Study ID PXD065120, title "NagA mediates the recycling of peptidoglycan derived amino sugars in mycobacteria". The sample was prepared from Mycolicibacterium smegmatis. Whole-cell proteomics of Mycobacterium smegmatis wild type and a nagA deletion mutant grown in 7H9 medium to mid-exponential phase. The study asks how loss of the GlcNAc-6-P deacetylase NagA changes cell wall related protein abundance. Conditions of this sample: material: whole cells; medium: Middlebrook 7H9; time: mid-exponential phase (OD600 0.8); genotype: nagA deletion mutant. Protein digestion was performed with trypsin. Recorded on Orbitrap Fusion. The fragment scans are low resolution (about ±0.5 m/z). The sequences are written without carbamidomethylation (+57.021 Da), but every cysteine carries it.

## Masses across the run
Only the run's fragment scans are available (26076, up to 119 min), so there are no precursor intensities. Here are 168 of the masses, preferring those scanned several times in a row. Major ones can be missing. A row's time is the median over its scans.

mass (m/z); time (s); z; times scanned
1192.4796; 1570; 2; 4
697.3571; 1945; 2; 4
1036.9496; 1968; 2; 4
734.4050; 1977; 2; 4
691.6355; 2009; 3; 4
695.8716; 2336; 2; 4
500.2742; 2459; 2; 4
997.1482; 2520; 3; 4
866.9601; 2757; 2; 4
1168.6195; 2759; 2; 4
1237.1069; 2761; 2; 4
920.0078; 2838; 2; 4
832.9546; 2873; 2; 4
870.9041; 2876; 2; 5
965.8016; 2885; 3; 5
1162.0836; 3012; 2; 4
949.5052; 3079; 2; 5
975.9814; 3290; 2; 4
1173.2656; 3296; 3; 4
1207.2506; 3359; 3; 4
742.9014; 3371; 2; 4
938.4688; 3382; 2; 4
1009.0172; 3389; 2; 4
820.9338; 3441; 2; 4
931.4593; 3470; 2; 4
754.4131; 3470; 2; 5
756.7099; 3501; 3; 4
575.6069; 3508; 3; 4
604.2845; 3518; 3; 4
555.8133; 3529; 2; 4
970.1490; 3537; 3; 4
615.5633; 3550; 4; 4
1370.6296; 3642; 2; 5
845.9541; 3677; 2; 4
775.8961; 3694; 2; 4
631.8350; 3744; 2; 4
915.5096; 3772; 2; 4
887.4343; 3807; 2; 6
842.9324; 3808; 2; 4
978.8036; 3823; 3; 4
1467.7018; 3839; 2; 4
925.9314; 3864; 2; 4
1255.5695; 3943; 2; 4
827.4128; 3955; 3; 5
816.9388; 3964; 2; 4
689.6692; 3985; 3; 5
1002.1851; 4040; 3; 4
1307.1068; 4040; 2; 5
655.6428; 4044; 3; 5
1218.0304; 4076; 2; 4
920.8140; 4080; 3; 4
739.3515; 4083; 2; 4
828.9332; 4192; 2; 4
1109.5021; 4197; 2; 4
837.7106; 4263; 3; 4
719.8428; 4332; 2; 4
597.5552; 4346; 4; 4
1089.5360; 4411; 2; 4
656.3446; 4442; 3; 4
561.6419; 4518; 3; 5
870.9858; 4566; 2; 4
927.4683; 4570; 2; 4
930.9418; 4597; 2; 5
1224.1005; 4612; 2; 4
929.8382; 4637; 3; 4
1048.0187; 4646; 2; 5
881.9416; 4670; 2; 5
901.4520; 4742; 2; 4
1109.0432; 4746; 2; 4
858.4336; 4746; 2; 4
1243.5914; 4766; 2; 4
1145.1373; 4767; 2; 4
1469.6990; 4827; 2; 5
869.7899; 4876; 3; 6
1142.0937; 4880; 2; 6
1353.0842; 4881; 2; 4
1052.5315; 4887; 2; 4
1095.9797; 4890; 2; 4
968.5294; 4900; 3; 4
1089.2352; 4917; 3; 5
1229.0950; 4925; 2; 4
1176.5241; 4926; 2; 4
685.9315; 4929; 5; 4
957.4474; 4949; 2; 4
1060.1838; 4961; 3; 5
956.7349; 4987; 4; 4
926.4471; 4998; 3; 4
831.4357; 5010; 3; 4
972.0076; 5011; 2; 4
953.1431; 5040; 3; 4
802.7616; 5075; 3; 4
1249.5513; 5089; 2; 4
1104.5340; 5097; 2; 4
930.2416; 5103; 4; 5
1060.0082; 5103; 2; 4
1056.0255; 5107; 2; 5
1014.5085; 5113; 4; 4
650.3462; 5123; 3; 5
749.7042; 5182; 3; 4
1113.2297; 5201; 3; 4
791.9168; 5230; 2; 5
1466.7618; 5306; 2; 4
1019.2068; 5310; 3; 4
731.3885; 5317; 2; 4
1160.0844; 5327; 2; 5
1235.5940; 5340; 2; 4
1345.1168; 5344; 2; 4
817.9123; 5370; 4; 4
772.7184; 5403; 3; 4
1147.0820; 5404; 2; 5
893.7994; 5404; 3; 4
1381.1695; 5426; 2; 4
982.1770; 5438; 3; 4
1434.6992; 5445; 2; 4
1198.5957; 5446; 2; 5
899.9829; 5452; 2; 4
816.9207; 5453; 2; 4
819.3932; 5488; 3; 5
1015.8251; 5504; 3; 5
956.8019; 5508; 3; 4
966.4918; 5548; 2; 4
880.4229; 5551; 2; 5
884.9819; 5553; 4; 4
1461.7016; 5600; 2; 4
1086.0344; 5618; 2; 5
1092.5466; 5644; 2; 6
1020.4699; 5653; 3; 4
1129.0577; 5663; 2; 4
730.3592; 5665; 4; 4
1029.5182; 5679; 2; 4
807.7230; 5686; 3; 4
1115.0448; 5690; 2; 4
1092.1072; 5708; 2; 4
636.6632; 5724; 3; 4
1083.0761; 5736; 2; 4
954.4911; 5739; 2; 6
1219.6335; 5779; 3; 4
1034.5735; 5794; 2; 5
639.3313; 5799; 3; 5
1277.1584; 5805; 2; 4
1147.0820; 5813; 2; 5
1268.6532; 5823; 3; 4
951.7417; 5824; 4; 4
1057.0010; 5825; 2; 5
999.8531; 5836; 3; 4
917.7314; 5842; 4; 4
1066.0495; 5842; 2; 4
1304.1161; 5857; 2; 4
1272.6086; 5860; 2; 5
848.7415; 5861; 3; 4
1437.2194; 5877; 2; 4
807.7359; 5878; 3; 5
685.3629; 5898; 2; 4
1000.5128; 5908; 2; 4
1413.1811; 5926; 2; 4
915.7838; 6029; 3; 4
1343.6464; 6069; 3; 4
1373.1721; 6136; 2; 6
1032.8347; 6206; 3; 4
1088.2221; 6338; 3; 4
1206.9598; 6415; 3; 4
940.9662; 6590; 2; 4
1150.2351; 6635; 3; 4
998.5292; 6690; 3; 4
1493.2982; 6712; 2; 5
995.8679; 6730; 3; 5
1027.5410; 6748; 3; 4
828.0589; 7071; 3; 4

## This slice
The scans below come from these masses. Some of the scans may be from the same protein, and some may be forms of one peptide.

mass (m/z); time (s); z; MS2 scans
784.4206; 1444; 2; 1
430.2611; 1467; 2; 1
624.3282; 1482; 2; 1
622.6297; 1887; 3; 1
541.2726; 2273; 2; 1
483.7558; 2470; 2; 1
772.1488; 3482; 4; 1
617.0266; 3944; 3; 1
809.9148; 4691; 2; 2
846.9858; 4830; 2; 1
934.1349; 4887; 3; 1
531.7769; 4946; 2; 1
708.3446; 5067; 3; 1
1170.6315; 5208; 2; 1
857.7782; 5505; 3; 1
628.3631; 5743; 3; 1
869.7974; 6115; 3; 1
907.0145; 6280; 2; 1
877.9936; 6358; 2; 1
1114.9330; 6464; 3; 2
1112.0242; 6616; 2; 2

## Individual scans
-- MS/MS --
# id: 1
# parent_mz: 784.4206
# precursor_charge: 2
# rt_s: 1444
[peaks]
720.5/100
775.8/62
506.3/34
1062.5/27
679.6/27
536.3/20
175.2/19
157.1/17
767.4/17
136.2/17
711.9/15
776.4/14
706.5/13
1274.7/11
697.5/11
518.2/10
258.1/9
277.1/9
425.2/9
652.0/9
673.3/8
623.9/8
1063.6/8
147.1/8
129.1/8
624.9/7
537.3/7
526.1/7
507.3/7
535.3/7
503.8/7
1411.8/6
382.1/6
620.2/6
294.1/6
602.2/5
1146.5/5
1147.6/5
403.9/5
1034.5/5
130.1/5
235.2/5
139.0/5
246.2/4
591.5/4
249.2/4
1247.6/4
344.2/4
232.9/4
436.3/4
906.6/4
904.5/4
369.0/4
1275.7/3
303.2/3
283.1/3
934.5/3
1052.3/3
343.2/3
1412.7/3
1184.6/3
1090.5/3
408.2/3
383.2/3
Peak identities: y1 at 147.1, y2 at 246.2, y3 at 303.2, y8 at 906.6, y9 at 1062.5, y11 at 1274.7, y12 at 1411.8, y12(2+) at 706.5, b2 at 294.1, b4 at 506.3, y12-18(2+) at 697.5, b2-17 at 277.1, b7-18 at 904.5, b8-17 at 1034.5, b9-18 at 1146.5, b10-18 at 1247.6, prec-18(2+) at 775.8, Y immonium at 136.2, b4+i at 507.3, y9+i at 1063.6, y11+i at 1275.7, y12+i at 1412.7
Interpretation: RHPDRPYELTGVK (prob. 99%)
Source protein: Saccharopine dehydrogenase (MSMEI_6145, I7FMN3)

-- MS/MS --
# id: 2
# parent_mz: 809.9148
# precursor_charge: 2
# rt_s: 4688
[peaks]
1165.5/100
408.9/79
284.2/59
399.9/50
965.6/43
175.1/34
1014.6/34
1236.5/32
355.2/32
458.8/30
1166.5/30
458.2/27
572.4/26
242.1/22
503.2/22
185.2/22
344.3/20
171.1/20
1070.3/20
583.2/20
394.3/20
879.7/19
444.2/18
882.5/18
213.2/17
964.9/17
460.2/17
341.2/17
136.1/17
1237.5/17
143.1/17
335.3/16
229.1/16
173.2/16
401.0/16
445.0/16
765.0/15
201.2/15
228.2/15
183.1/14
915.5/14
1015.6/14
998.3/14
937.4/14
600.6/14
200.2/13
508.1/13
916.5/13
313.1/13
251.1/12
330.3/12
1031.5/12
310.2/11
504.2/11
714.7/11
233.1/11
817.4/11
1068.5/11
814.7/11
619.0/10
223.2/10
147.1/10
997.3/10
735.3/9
Peak identities: y1 at 175.1, y7 at 735.3, y8 at 882.5, y10 at 1068.5, y11 at 1165.5, y11(2+) at 583.2, y12 at 1236.5, y12(2+) at 619.0, b2 at 171.1, b3 at 284.2, a2 at 143.1, a4 at 355.2, Y immonium at 136.1, y11+i at 1166.5, y12+i at 1237.5
Interpretation: GILVAPGEFYGPAGDR (prob. 99%)
Source protein: Aminotransferase (MSMEG_5121, A0R2I0)

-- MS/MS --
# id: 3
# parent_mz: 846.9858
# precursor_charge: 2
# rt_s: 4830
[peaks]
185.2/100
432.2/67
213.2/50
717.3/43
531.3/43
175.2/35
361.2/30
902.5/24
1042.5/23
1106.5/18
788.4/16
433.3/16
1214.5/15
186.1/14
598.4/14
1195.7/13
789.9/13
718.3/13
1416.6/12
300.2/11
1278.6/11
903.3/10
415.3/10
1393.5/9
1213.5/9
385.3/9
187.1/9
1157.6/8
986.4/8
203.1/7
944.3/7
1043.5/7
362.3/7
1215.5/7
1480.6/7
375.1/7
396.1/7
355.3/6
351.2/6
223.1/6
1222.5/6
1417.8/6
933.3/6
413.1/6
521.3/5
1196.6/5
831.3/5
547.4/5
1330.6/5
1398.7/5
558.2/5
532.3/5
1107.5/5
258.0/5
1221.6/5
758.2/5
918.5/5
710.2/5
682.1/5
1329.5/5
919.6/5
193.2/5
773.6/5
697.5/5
Peak identities: y1 at 175.2, y7 at 831.3, y9(2+) at 521.3, y11 at 1195.7, b2 at 213.2, b4 at 385.3, a2 at 185.2, y11(2+) or y5-18 at 598.4, y11+i at 1196.6
Interpretation: LVTAIPGPISQELQAR (prob. 90%)
Source protein: 4-aminobutyrate aminotransferase (gabT, I7FWM6)

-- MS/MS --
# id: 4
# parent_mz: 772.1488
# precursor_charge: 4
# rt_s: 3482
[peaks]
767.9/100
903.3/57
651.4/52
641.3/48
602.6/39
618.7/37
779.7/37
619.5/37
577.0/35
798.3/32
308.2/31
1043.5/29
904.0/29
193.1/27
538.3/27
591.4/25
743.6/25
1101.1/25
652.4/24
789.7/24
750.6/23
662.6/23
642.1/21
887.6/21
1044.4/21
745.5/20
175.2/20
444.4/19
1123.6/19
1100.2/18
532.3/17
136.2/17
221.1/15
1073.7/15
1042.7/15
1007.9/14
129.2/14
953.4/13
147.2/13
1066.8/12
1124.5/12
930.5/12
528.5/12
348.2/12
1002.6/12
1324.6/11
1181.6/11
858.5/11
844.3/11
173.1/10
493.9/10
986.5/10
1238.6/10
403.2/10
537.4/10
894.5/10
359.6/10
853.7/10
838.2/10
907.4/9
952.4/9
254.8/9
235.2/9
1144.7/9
Peak identities: y1 at 175.2, y4 at 538.3, y5 at 651.4, y6 at 750.6, y7 at 887.6, y7(2+) at 444.4, y8 at 1002.6, y9 at 1073.7, y9(2+) at 537.4, y10 at 1144.7, y15(2+) at 798.3, y17(2+) at 903.3, y17(3+) at 602.6, y18(2+) at 953.4, y22(3+) at 743.6, b6 at 745.5, b7 at 858.5, b9 at 986.5, b9(2+) at 493.9, b10 at 1043.5, b12(2+) at 641.3, b17(2+) at 907.4, b21(2+) at 1042.7, b22(2+) at 1100.2, b23(3+) at 779.7, prec-18(4+) at 767.9, Y immonium at 136.2, y5+i at 652.4, b10+i at 1044.4
Interpretation: DRPQTFLAGGHTPLHANGAAADHVISYLR (prob. 99%)
Source protein: Putative maltooligosyltrehalose synthase (MSMEG3192, A4ZHS7)

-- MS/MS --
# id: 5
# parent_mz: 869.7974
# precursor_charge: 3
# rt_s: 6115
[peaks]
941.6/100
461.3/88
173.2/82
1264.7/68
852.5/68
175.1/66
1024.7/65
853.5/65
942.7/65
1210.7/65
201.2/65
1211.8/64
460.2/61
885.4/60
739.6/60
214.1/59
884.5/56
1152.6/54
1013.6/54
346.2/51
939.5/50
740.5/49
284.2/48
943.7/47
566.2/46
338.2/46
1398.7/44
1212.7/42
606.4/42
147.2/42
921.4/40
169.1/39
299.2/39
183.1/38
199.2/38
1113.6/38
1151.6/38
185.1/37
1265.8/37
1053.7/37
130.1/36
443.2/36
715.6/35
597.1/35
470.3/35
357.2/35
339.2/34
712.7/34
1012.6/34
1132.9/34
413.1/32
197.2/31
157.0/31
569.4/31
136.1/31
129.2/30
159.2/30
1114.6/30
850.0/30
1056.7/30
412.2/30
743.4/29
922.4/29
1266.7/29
Peak identities: y1 at 175.1, y3 at 460.2, y7 at 884.5, y8 at 941.6, y9 at 1012.6, y10 at 1113.6, y11 at 1210.7, b2 at 201.2, b3 at 357.2, b8 at 852.5, b9 at 939.5, b9(2+) at 470.3, b2-18 at 183.1, a2 at 173.2, W immonium at 159.2, y8+i at 942.7, y10+i at 1114.6
Interpretation: AERPTALISLTEDPTAGPVLDWVR (prob. 99%)
Source protein: Urease accessory protein UreG (ureG, I7GA30)

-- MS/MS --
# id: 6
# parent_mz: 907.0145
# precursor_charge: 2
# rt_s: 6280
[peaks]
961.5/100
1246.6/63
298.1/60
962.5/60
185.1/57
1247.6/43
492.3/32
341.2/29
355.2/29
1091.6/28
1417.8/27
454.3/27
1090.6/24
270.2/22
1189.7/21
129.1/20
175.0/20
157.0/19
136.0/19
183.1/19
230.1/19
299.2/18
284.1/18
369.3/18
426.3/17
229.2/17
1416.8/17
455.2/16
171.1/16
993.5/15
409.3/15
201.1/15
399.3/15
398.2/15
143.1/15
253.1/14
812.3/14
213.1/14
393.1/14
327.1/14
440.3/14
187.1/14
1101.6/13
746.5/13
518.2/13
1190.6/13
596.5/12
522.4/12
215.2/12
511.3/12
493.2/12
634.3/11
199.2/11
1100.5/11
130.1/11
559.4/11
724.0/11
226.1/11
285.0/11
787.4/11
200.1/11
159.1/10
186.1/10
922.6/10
Peak identities: y1 at 175.0, y3 at 393.1, y4 at 492.3, y9 at 961.5, y10 at 1090.6, y11 at 1189.7, y12 at 1246.6, y14 at 1416.8, b2 at 185.1, b3 at 298.1, b5 at 454.3, b12-18 at 1101.6, a3 at 270.2, a4 at 369.3, a5 at 426.3, a7 at 596.5, a2 or y1-18 at 157.0, y4+i at 493.2, y9+i at 962.5, y11+i at 1190.6, y12+i at 1247.6
Interpretation: LALVGIGVEPGLSDVFAR (prob. 99%)
Source protein: Saccharopine dehydrogenase (MSMEI_6145, I7FMN3)

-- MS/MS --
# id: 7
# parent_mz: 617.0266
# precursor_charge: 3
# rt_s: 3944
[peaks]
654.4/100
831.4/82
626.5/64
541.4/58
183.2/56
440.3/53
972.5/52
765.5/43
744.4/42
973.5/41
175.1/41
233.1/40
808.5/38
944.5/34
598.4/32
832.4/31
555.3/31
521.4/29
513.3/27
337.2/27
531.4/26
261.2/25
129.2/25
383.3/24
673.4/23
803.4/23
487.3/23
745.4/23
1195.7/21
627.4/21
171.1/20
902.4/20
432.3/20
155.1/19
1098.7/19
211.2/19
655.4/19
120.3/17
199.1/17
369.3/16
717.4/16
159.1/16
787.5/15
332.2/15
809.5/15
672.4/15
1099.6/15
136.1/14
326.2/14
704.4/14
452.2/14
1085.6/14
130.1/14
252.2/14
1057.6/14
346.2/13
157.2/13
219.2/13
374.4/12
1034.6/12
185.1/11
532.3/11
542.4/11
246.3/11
Relative to scan 3, this peptide measures about 156.10 Da heavier. Shared peaks include that scan's y1, y7, y9(2+) and y11. Moved by the same mass: that scan's b2 to 369.3 (b3 here), b4 to 541.4 (b5 here).
Peak identities: y1 at 175.1, y2 at 246.3, y4 at 487.3, y6 at 744.4, y7 at 831.4, y8 at 944.5, y9(2+) at 521.4, y10 at 1098.7, y11 at 1195.7, y11(2+) at 598.4, b3 at 369.3, b3(2+) at 185.1, b5 at 541.4, b6 at 654.4, b8 at 808.5, b2-18 at 252.2, b4-18 at 452.2, a1 at 129.2, a6 at 626.5, b5+i at 542.4, b6+i at 655.4, y6+i at 745.4, b8+i at 809.5, y7+i at 832.4, y10+i at 1099.6
Interpretation: RLVTAIPGPISQELQAR (prob. 99%)
Source protein: 4-aminobutyrate aminotransferase (gabT, I7FWM6)

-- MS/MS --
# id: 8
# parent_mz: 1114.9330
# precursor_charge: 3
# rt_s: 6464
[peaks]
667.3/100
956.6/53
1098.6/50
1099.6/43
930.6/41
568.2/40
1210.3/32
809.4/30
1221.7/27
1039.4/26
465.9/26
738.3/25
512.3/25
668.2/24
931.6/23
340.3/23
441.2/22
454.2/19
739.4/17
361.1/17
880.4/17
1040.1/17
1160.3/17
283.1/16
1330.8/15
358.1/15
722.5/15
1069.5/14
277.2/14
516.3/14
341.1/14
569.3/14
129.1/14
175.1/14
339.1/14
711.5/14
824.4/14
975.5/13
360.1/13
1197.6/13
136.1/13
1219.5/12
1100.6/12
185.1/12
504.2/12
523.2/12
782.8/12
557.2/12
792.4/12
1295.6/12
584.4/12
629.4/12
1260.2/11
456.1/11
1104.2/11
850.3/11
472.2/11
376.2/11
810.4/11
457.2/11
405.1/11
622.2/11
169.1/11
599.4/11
Peak identities: y5 at 516.3, y6 at 629.4, y9 at 930.6, y9(2+) at 465.9, y11 at 1098.6, y12 at 1197.6, y12(2+) at 599.4, y14(2+) at 722.5, y23(2+) at 1160.3, y1-18 at 129.1, b4-17 at 339.1, b5-17 at 454.2, b6-17 at 568.2, b7-17 at 667.3, b8-17 at 738.3, b9-17 at 809.4, y21(2+) or y32(3+) at 1039.4, b6-17+i at 569.3, b7-17+i at 668.2, b9-17+i at 810.4, y9+i at 931.6, y11+i at 1099.6
Interpretation: QVGADNVAAVVIEPVHGEGGFVVPAPGFLGALQK (prob. 60%); alternatively something else (prob. 40%)
Source protein: 4-aminobutyrate aminotransferase (gabT, I7FWM6), if the peptide is right

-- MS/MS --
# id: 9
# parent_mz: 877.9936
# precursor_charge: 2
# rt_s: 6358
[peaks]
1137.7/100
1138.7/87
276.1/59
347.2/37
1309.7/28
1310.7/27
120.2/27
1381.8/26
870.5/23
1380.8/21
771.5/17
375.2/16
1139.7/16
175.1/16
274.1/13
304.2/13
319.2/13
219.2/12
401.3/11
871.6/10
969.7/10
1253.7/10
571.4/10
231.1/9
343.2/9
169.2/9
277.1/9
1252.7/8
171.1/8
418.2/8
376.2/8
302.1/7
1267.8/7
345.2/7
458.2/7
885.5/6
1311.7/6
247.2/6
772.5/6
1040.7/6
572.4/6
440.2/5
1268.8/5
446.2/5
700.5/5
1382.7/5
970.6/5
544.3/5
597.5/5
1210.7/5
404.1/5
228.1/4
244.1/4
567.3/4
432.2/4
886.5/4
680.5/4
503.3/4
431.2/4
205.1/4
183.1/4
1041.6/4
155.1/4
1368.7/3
Peak identities: y1 at 175.1, y2 at 274.1, y3 at 345.2, y4 at 458.2, y5 at 571.4, y6 at 700.5, y7 at 771.5, y8 at 870.5, y9 at 969.7, y10 at 1040.7, y11 at 1137.7, y12 at 1252.7, y13 at 1309.7, y14 at 1380.8, b3 at 276.1, b4 at 375.2, b5 at 446.2, b6 at 503.3, b10 at 885.5, y4-18 at 440.2, a4 at 347.2, a5 at 418.2, F immonium at 120.2, y7+i at 772.5, y8+i at 871.6, b10+i at 886.5, y9+i at 970.6, y10+i at 1041.6, y11+i at 1138.7, y13+i at 1310.7
Interpretation: AGFVAGDPAVVAELLAVR (prob. 99%)
Source protein: Aminotransferase (MSMEG_5121, A0R2I0)

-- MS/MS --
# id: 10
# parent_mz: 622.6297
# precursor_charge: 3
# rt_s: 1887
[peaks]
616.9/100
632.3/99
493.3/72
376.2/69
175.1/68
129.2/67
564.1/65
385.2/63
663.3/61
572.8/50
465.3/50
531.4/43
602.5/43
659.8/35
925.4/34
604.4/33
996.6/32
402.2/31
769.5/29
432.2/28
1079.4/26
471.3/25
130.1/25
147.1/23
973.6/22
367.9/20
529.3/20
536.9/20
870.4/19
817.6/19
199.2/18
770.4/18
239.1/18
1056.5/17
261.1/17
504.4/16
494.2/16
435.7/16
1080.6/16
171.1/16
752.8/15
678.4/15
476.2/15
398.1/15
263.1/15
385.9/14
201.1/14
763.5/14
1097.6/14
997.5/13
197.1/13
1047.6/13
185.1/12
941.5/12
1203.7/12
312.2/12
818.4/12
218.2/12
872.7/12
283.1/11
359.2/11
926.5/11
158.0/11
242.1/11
Peak identities: y1 at 175.1, y4 at 531.4, y5 at 632.3, y6 at 769.5, y7 at 870.4, y8 at 941.5, y8(2+) at 471.3, y9 at 1056.5, y10 at 1203.7, y10(2+) at 602.5, y13(3+) at 504.4, b4 at 493.3, b5 at 564.1, b6 at 663.3, b8 at 925.4, b9 at 996.6, y12-18(2+) at 678.4, b4-17 at 476.2, b10-18 at 1079.4, y3 or y10(3+) at 402.2, prec-18(3+) at 616.9, b4+i at 494.2, y6+i at 770.4, b8+i at 926.5, b9+i at 997.5, b10-18+i at 1080.6
Interpretation: (pyro)-QEDHAVFDATHTEVKR (prob. 99%)
Source protein: Putative maltooligosyltrehalose synthase (MSMEG3192, A4ZHS7)

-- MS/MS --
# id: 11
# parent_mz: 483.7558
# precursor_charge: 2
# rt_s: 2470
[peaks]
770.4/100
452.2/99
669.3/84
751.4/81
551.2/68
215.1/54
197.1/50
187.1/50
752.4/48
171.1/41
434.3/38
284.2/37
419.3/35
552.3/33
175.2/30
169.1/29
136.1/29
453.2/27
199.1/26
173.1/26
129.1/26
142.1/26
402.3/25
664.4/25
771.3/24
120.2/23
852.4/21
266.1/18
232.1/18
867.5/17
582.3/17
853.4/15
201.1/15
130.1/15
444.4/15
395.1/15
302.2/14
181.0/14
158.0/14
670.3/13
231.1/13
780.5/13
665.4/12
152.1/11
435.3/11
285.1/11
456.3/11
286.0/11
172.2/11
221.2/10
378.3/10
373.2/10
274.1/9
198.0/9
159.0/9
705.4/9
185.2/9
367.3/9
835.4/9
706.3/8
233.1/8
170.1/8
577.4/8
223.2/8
Peak identities: y1 at 175.2, y3 at 419.3, y4 at 582.3, y5 at 669.3, y6 at 770.4, y7 at 867.5, y7(2+) at 434.3, b2 at 197.1, y3-17 at 402.3, b4-18 at 367.3, a2 at 169.1, F immonium at 120.2, Y immonium at 136.1, y5+i at 670.3, y6+i at 771.3
Interpretation: VPTSYPFR (prob. 99%)
Source protein: 4-aminobutyrate aminotransferase (gabT, I7FWM6)

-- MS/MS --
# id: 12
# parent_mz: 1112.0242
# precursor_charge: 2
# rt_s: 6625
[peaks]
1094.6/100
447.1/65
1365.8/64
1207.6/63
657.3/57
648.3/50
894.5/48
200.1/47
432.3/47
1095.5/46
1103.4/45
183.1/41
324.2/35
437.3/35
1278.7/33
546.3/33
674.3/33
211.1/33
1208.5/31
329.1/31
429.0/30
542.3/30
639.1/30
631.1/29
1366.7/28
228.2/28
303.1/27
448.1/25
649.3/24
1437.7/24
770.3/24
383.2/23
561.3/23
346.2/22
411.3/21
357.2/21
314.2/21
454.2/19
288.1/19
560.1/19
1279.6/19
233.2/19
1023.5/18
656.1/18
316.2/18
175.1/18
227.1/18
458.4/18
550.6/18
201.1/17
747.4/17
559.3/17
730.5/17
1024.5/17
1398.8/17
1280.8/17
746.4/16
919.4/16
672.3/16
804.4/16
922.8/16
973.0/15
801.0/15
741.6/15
Peak identities: y1 at 175.1, y8 at 804.4, y9 at 919.4, y11(2+) at 561.3, b3 at 329.1, b5 at 542.3, prec-18(2+) at 1103.4
Interpretation: QTVRGSRDMADSDASAGELTR (prob. 90%)
Source protein: Uncharacterized protein (MSMEI_0886, I7G2P9)

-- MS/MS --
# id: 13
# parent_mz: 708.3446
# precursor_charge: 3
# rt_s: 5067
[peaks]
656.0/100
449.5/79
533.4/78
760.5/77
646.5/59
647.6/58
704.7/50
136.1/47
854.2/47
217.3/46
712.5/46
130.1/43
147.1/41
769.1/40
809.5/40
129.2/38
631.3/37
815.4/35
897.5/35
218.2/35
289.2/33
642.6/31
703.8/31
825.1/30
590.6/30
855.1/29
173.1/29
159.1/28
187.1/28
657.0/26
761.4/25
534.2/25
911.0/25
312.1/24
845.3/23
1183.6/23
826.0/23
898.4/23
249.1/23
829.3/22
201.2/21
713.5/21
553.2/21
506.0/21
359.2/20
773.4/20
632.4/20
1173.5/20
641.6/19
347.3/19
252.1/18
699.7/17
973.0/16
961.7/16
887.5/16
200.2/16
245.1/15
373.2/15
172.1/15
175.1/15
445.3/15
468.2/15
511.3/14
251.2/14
Peak identities: y1 at 175.1, y3 at 347.3, y4 at 533.4, y5 at 646.5, y10(2+) at 590.6, b2 at 201.2, b12-18 at 1183.6, y6 or y14(2+) at 809.5, Y immonium at 136.1, W immonium at 159.1
Interpretation: EAGFTVDHSEAGLYLWATR (prob. 90%)
Source protein: Aminotransferase (MSMEG_5121, A0R2I0)

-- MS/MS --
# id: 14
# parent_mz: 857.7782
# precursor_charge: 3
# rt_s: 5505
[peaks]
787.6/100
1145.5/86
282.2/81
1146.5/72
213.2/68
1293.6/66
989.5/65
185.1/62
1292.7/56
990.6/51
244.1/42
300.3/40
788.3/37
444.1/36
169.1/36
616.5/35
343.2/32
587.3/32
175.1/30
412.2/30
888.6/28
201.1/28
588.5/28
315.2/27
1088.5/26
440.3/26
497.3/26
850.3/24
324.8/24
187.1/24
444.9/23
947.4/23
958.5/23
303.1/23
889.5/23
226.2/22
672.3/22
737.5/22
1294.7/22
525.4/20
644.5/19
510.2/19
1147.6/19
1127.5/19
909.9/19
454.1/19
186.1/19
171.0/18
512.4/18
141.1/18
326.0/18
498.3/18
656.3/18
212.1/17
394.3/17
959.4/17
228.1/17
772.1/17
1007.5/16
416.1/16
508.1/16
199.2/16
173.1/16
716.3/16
Peak identities: y1 at 175.1, y2 at 303.1, y3 at 440.3, y4 at 587.3, y5 at 716.3, y6(2+) at 394.3, y7 at 888.6, y8 at 989.5, y9 at 1088.5, y10 at 1145.5, y11 at 1292.7, y14(2+) at 787.6, y14(3+) at 525.4, y18(2+) at 958.5, b2 at 213.2, b3 at 300.3, b6 at 656.3, b3-18 at 282.2, b7-18 at 737.5, a2 at 185.1, y10-18 or y21-18(2+) at 1127.5, y8+i at 990.6, y10+i at 1146.5
Interpretation: LVSLNEVGGEPALFGVTTAEFHQR (prob. 99%)
Source protein: Putative maltooligosyltrehalose synthase (MSMEG3192, A4ZHS7)

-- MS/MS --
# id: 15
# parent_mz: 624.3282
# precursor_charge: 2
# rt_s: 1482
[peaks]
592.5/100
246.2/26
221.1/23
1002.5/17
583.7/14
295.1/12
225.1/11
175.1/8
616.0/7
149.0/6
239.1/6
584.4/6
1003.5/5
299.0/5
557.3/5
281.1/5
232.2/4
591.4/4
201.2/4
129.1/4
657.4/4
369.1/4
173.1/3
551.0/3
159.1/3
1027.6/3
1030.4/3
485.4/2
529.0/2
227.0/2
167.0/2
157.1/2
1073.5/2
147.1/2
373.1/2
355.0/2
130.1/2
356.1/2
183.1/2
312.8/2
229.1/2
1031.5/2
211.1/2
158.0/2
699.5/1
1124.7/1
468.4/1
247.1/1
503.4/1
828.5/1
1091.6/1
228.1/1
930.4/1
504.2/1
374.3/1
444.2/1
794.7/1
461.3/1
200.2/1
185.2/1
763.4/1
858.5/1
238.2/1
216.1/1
Peak identities: y1 at 175.1, y2 at 246.2, y7 at 657.4, b2 at 201.2, b5 at 591.4, b10 at 1002.5, y1-18 at 157.1, a2 at 173.1, b10+i at 1003.5
Interpretation: TVFSRPGAADAR (prob. 95%)
Source protein: Probable aldehyde dehydrogenase (MSMEI_0879, I7G4D2)

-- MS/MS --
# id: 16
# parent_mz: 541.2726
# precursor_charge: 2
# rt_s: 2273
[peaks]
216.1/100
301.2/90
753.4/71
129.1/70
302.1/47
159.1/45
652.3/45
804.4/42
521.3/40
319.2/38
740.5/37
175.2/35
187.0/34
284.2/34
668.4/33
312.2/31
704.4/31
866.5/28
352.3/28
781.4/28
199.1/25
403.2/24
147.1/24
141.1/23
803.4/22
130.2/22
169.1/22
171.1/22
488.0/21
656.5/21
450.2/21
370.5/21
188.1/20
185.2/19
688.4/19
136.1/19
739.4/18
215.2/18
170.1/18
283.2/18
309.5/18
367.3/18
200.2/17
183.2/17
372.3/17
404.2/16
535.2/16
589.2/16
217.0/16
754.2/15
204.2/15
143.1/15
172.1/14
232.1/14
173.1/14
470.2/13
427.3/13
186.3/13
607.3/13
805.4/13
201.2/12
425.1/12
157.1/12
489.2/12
Peak identities: y1 at 147.1, y3 at 319.2, y4 at 450.2, y5 at 521.3, y6 at 652.3, y7 at 753.4, y8 at 866.5, b2 at 216.1, y1-18 at 129.1, b2-17 at 199.1, b3-17 at 312.2, a3 at 301.2, y7+i at 754.2
Interpretation: TNLTMAMTAK (prob. 99%)
Source protein: 4-aminobutyrate aminotransferase (gabT, I7FWM6)

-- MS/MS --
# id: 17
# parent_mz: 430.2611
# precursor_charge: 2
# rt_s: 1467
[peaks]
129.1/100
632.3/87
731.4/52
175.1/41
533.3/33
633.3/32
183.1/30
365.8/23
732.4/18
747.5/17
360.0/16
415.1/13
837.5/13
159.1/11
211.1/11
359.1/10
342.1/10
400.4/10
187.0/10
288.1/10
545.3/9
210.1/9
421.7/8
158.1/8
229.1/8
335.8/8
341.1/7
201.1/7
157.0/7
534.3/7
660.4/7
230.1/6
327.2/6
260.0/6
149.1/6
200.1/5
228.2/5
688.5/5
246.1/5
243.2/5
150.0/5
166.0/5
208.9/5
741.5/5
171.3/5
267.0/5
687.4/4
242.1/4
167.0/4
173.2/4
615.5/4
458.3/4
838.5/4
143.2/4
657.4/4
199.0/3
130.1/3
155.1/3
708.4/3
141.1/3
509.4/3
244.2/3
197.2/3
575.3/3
Peak identities: y1 at 175.1, y2 at 246.1, y4 at 533.3, y5 at 632.3, y6 at 731.4, b3 at 327.2, y1-18 at 157.0, y1-17 at 158.1, y2-17 at 229.1, y3-17 at 415.1, b2-18 at 210.1, b2-17 at 211.1, a2 at 200.1, a4 at 400.4, W immonium at 159.1, y4+i at 534.3, y5+i at 633.3, y6+i at 732.4
Interpretation: KVVTWAR (prob. 99%)
Source protein: Aminotransferase (MSMEG_5121, A0R2I0)

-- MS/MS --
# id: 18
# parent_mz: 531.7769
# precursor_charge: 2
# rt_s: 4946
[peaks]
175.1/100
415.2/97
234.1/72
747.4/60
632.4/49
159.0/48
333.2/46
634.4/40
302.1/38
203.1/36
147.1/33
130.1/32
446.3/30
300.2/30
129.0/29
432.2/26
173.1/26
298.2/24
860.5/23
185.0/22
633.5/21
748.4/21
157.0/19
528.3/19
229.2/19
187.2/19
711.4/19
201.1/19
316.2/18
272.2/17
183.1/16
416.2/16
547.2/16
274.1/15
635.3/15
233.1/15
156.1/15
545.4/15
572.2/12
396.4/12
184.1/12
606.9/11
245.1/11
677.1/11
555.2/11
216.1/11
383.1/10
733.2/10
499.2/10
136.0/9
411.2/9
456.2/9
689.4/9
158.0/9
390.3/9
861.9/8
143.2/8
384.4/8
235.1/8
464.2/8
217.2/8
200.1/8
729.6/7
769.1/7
Peak identities: y1 at 147.1, y2 at 234.1, y3 at 333.2, y4 at 446.3, y5 at 632.4, y6 at 747.4, y7 at 860.5, b2 at 203.1, y1-18 at 129.0, y2-18 at 216.1, b2-18 at 185.0, b3-18 at 298.2, a2 at 175.1, b3 or y3-17 at 316.2, W immonium at 159.0, y5+i at 633.5, y6+i at 748.4
Interpretation: DSLDWLVSK (prob. 99%)
Source protein: Roadblock/LC7 domain protein (MSMEG_1638, A0QSX7)

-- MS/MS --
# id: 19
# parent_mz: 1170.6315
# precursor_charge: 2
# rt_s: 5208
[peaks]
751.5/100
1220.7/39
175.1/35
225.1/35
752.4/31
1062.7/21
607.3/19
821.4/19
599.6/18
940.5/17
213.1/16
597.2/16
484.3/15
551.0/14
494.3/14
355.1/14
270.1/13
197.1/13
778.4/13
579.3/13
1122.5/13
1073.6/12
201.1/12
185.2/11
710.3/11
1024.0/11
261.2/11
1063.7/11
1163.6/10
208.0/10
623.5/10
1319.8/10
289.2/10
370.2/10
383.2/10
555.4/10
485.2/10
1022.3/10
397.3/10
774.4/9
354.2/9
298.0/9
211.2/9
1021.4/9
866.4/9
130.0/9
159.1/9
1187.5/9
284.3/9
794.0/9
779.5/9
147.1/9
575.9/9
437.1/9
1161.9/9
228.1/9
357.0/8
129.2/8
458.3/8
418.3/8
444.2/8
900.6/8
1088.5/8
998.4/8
Peak identities: y1 at 175.1, y4 at 484.3, y5 at 555.4, y7 at 751.5, y8 at 866.4, y10 at 1062.7, y11 at 1163.6, y12 at 1220.7, y13 at 1319.8, b2 at 225.1, b4 at 437.1, b5 at 494.3, b6 at 607.3, b8 at 821.4, b10 at 1021.4, y2-18 at 270.1, a2 at 197.1, a6 at 579.3, y7+i at 752.4, y10+i at 1063.7
Interpretation: SHPDGIVDLSVGTPVDPVAPVIR (prob. 99%)
Source protein: Aminotransferase (MSMEG_5121, A0R2I0)

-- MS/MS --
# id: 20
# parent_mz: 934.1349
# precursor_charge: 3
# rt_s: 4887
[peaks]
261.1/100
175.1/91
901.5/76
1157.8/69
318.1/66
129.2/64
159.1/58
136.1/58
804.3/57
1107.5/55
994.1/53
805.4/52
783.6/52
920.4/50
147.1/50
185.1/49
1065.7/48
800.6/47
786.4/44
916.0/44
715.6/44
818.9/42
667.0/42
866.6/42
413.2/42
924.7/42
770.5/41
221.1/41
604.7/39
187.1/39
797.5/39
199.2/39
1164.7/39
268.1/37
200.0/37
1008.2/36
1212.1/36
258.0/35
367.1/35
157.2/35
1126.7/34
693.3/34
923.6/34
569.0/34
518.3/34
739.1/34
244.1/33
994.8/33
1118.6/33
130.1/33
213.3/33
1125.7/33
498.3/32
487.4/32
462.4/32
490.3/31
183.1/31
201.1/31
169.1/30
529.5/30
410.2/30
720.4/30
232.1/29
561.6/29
Peak identities: y1 at 147.1, y2 at 261.1, y4 at 487.4, y6 at 715.6, y7 at 786.4, y8 at 923.6, y10 at 1065.7, b15(2+) at 797.5, b20(2+) at 1008.2, b23(2+) at 1157.8, a2 at 169.1, Y immonium at 136.1
Interpretation: VPTSYPFRDGETDGAAAAAHALDLINK (prob. 90%)
Source protein: 4-aminobutyrate aminotransferase (gabT, I7FWM6)

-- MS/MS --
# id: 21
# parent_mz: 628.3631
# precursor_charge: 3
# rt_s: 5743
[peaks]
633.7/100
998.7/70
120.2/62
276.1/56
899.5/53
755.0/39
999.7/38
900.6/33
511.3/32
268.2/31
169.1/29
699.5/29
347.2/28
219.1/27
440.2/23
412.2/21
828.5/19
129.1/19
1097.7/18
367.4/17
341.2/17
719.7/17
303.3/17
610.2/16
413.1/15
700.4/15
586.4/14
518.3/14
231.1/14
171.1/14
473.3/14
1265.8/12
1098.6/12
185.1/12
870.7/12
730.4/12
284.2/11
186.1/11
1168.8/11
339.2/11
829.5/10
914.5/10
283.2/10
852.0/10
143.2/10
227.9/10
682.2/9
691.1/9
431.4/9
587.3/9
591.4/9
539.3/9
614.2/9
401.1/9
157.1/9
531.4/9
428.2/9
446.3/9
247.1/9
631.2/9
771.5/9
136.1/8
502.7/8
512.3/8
Relative to scan 9, the neutral mass is about 128.09 Da heavier. The peaks in common include scan 9's b3 and b5. Moved by the same mass: that scan's y1 to 303.3 (y2 here), y3 to 473.3 (y4 here), y4 to 586.4 (y5 here), y5 to 699.5 (y6 here), y6 to 828.5 (y7 here).
Peak identities: y2 at 303.3, y4 at 473.3, y5 at 586.4, y6 at 699.5, y7 at 828.5, y8 at 899.5, y9 at 998.7, y10 at 1097.7, y11 at 1168.8, y12 at 1265.8, y12(2+) at 633.7, y13(2+) at 691.1, y14(2+) at 719.7, y15(2+) at 755.0, b2 at 129.1, b3 at 276.1, b5 at 446.3, b5-18 at 428.2, a4 at 347.2, F immonium at 120.2, y6+i at 700.4, y7+i at 829.5, y8+i at 900.6, y9+i at 999.7, y10+i at 1098.6
Interpretation: AGFVAGDPAVVAELLAVRK (prob. 99%)
Source protein: Aminotransferase (MSMEG_5121, A0R2I0)

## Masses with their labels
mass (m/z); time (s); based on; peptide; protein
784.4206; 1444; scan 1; RHPDRPYELTGVK; Saccharopine dehydrogenase (I7FMN3)
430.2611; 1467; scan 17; KVVTWAR; Aminotransferase (A0R2I0)
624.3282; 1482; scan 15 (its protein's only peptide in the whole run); TVFSRPGAADAR; Probable aldehyde dehydrogenase (I7G4D2) (rests on one peptide)
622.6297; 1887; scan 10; (pyro)-QEDHAVFDATHTEVKR; Putative maltooligosyltrehalose synthase (A4ZHS7)
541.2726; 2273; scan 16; TNLTMAMTAK; gabT
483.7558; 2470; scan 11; VPTSYPFR; gabT
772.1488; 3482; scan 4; DRPQTFLAGGHTPLHANGAAADHVISYLR; Putative maltooligosyltrehalose synthase (A4ZHS7)
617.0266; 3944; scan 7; RLVTAIPGPISQELQAR; gabT
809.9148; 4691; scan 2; GILVAPGEFYGPAGDR; Aminotransferase (A0R2I0)
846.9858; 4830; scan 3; LVTAIPGPISQELQAR; gabT
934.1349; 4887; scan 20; VPTSYPFRDGETDGAAAAAHALDLINK; gabT
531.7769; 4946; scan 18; DSLDWLVSK; Roadblock/LC7 domain protein (A0QSX7)
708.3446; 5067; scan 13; EAGFTVDHSEAGLYLWATR; Aminotransferase (A0R2I0)
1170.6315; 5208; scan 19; SHPDGIVDLSVGTPVDPVAPVIR; Aminotransferase (A0R2I0)
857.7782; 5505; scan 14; LVSLNEVGGEPALFGVTTAEFHQR; Putative maltooligosyltrehalose synthase (A4ZHS7)
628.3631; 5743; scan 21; AGFVAGDPAVVAELLAVRK; Aminotransferase (A0R2I0)
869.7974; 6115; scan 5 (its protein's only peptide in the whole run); AERPTALISLTEDPTAGPVLDWVR; ureG (rests on one peptide)
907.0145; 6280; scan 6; LALVGIGVEPGLSDVFAR; Saccharopine dehydrogenase (I7FMN3)
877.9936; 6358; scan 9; AGFVAGDPAVVAELLAVR; Aminotransferase (A0R2I0)
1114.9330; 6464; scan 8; QVGADNVAAVVIEPVHGEGGFVVPAPGFLGALQK (uncertain); gabT, if the peptide is right
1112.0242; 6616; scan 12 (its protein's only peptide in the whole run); QTVRGSRDMADSDASAGELTR; Uncharacterized protein (I7G2P9) (rests on one peptide)

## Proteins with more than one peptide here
- Scans 1 and 6: 2 peptides of Saccharopine dehydrogenase (MSMEI_6145, I7FMN3). These scans cover residues 108-120 and 138-155 of its 405 residues.
- Scans 2, 9, 13, 17, 19 and 21: 6 peptides of Aminotransferase (MSMEG_5121, A0R2I0). These scans cover residues 27-49, 175-181, 235-253, 297-315 and 330-345 of its 367 residues.
- Scans 3, 7, 11, 16 and 20: 5 peptides of 4-aminobutyrate aminotransferase (gabT, I7FWM6). These scans cover residues 16-32, 164-173 and 191-217 of its 448 residues. Scan 8 may belong here too.
- Scans 4, 10 and 14: 3 peptides of Putative maltooligosyltrehalose synthase (MSMEG3192, A4ZHS7). These scans cover residues 211-226, 436-459 and 667-695 of its 758 residues.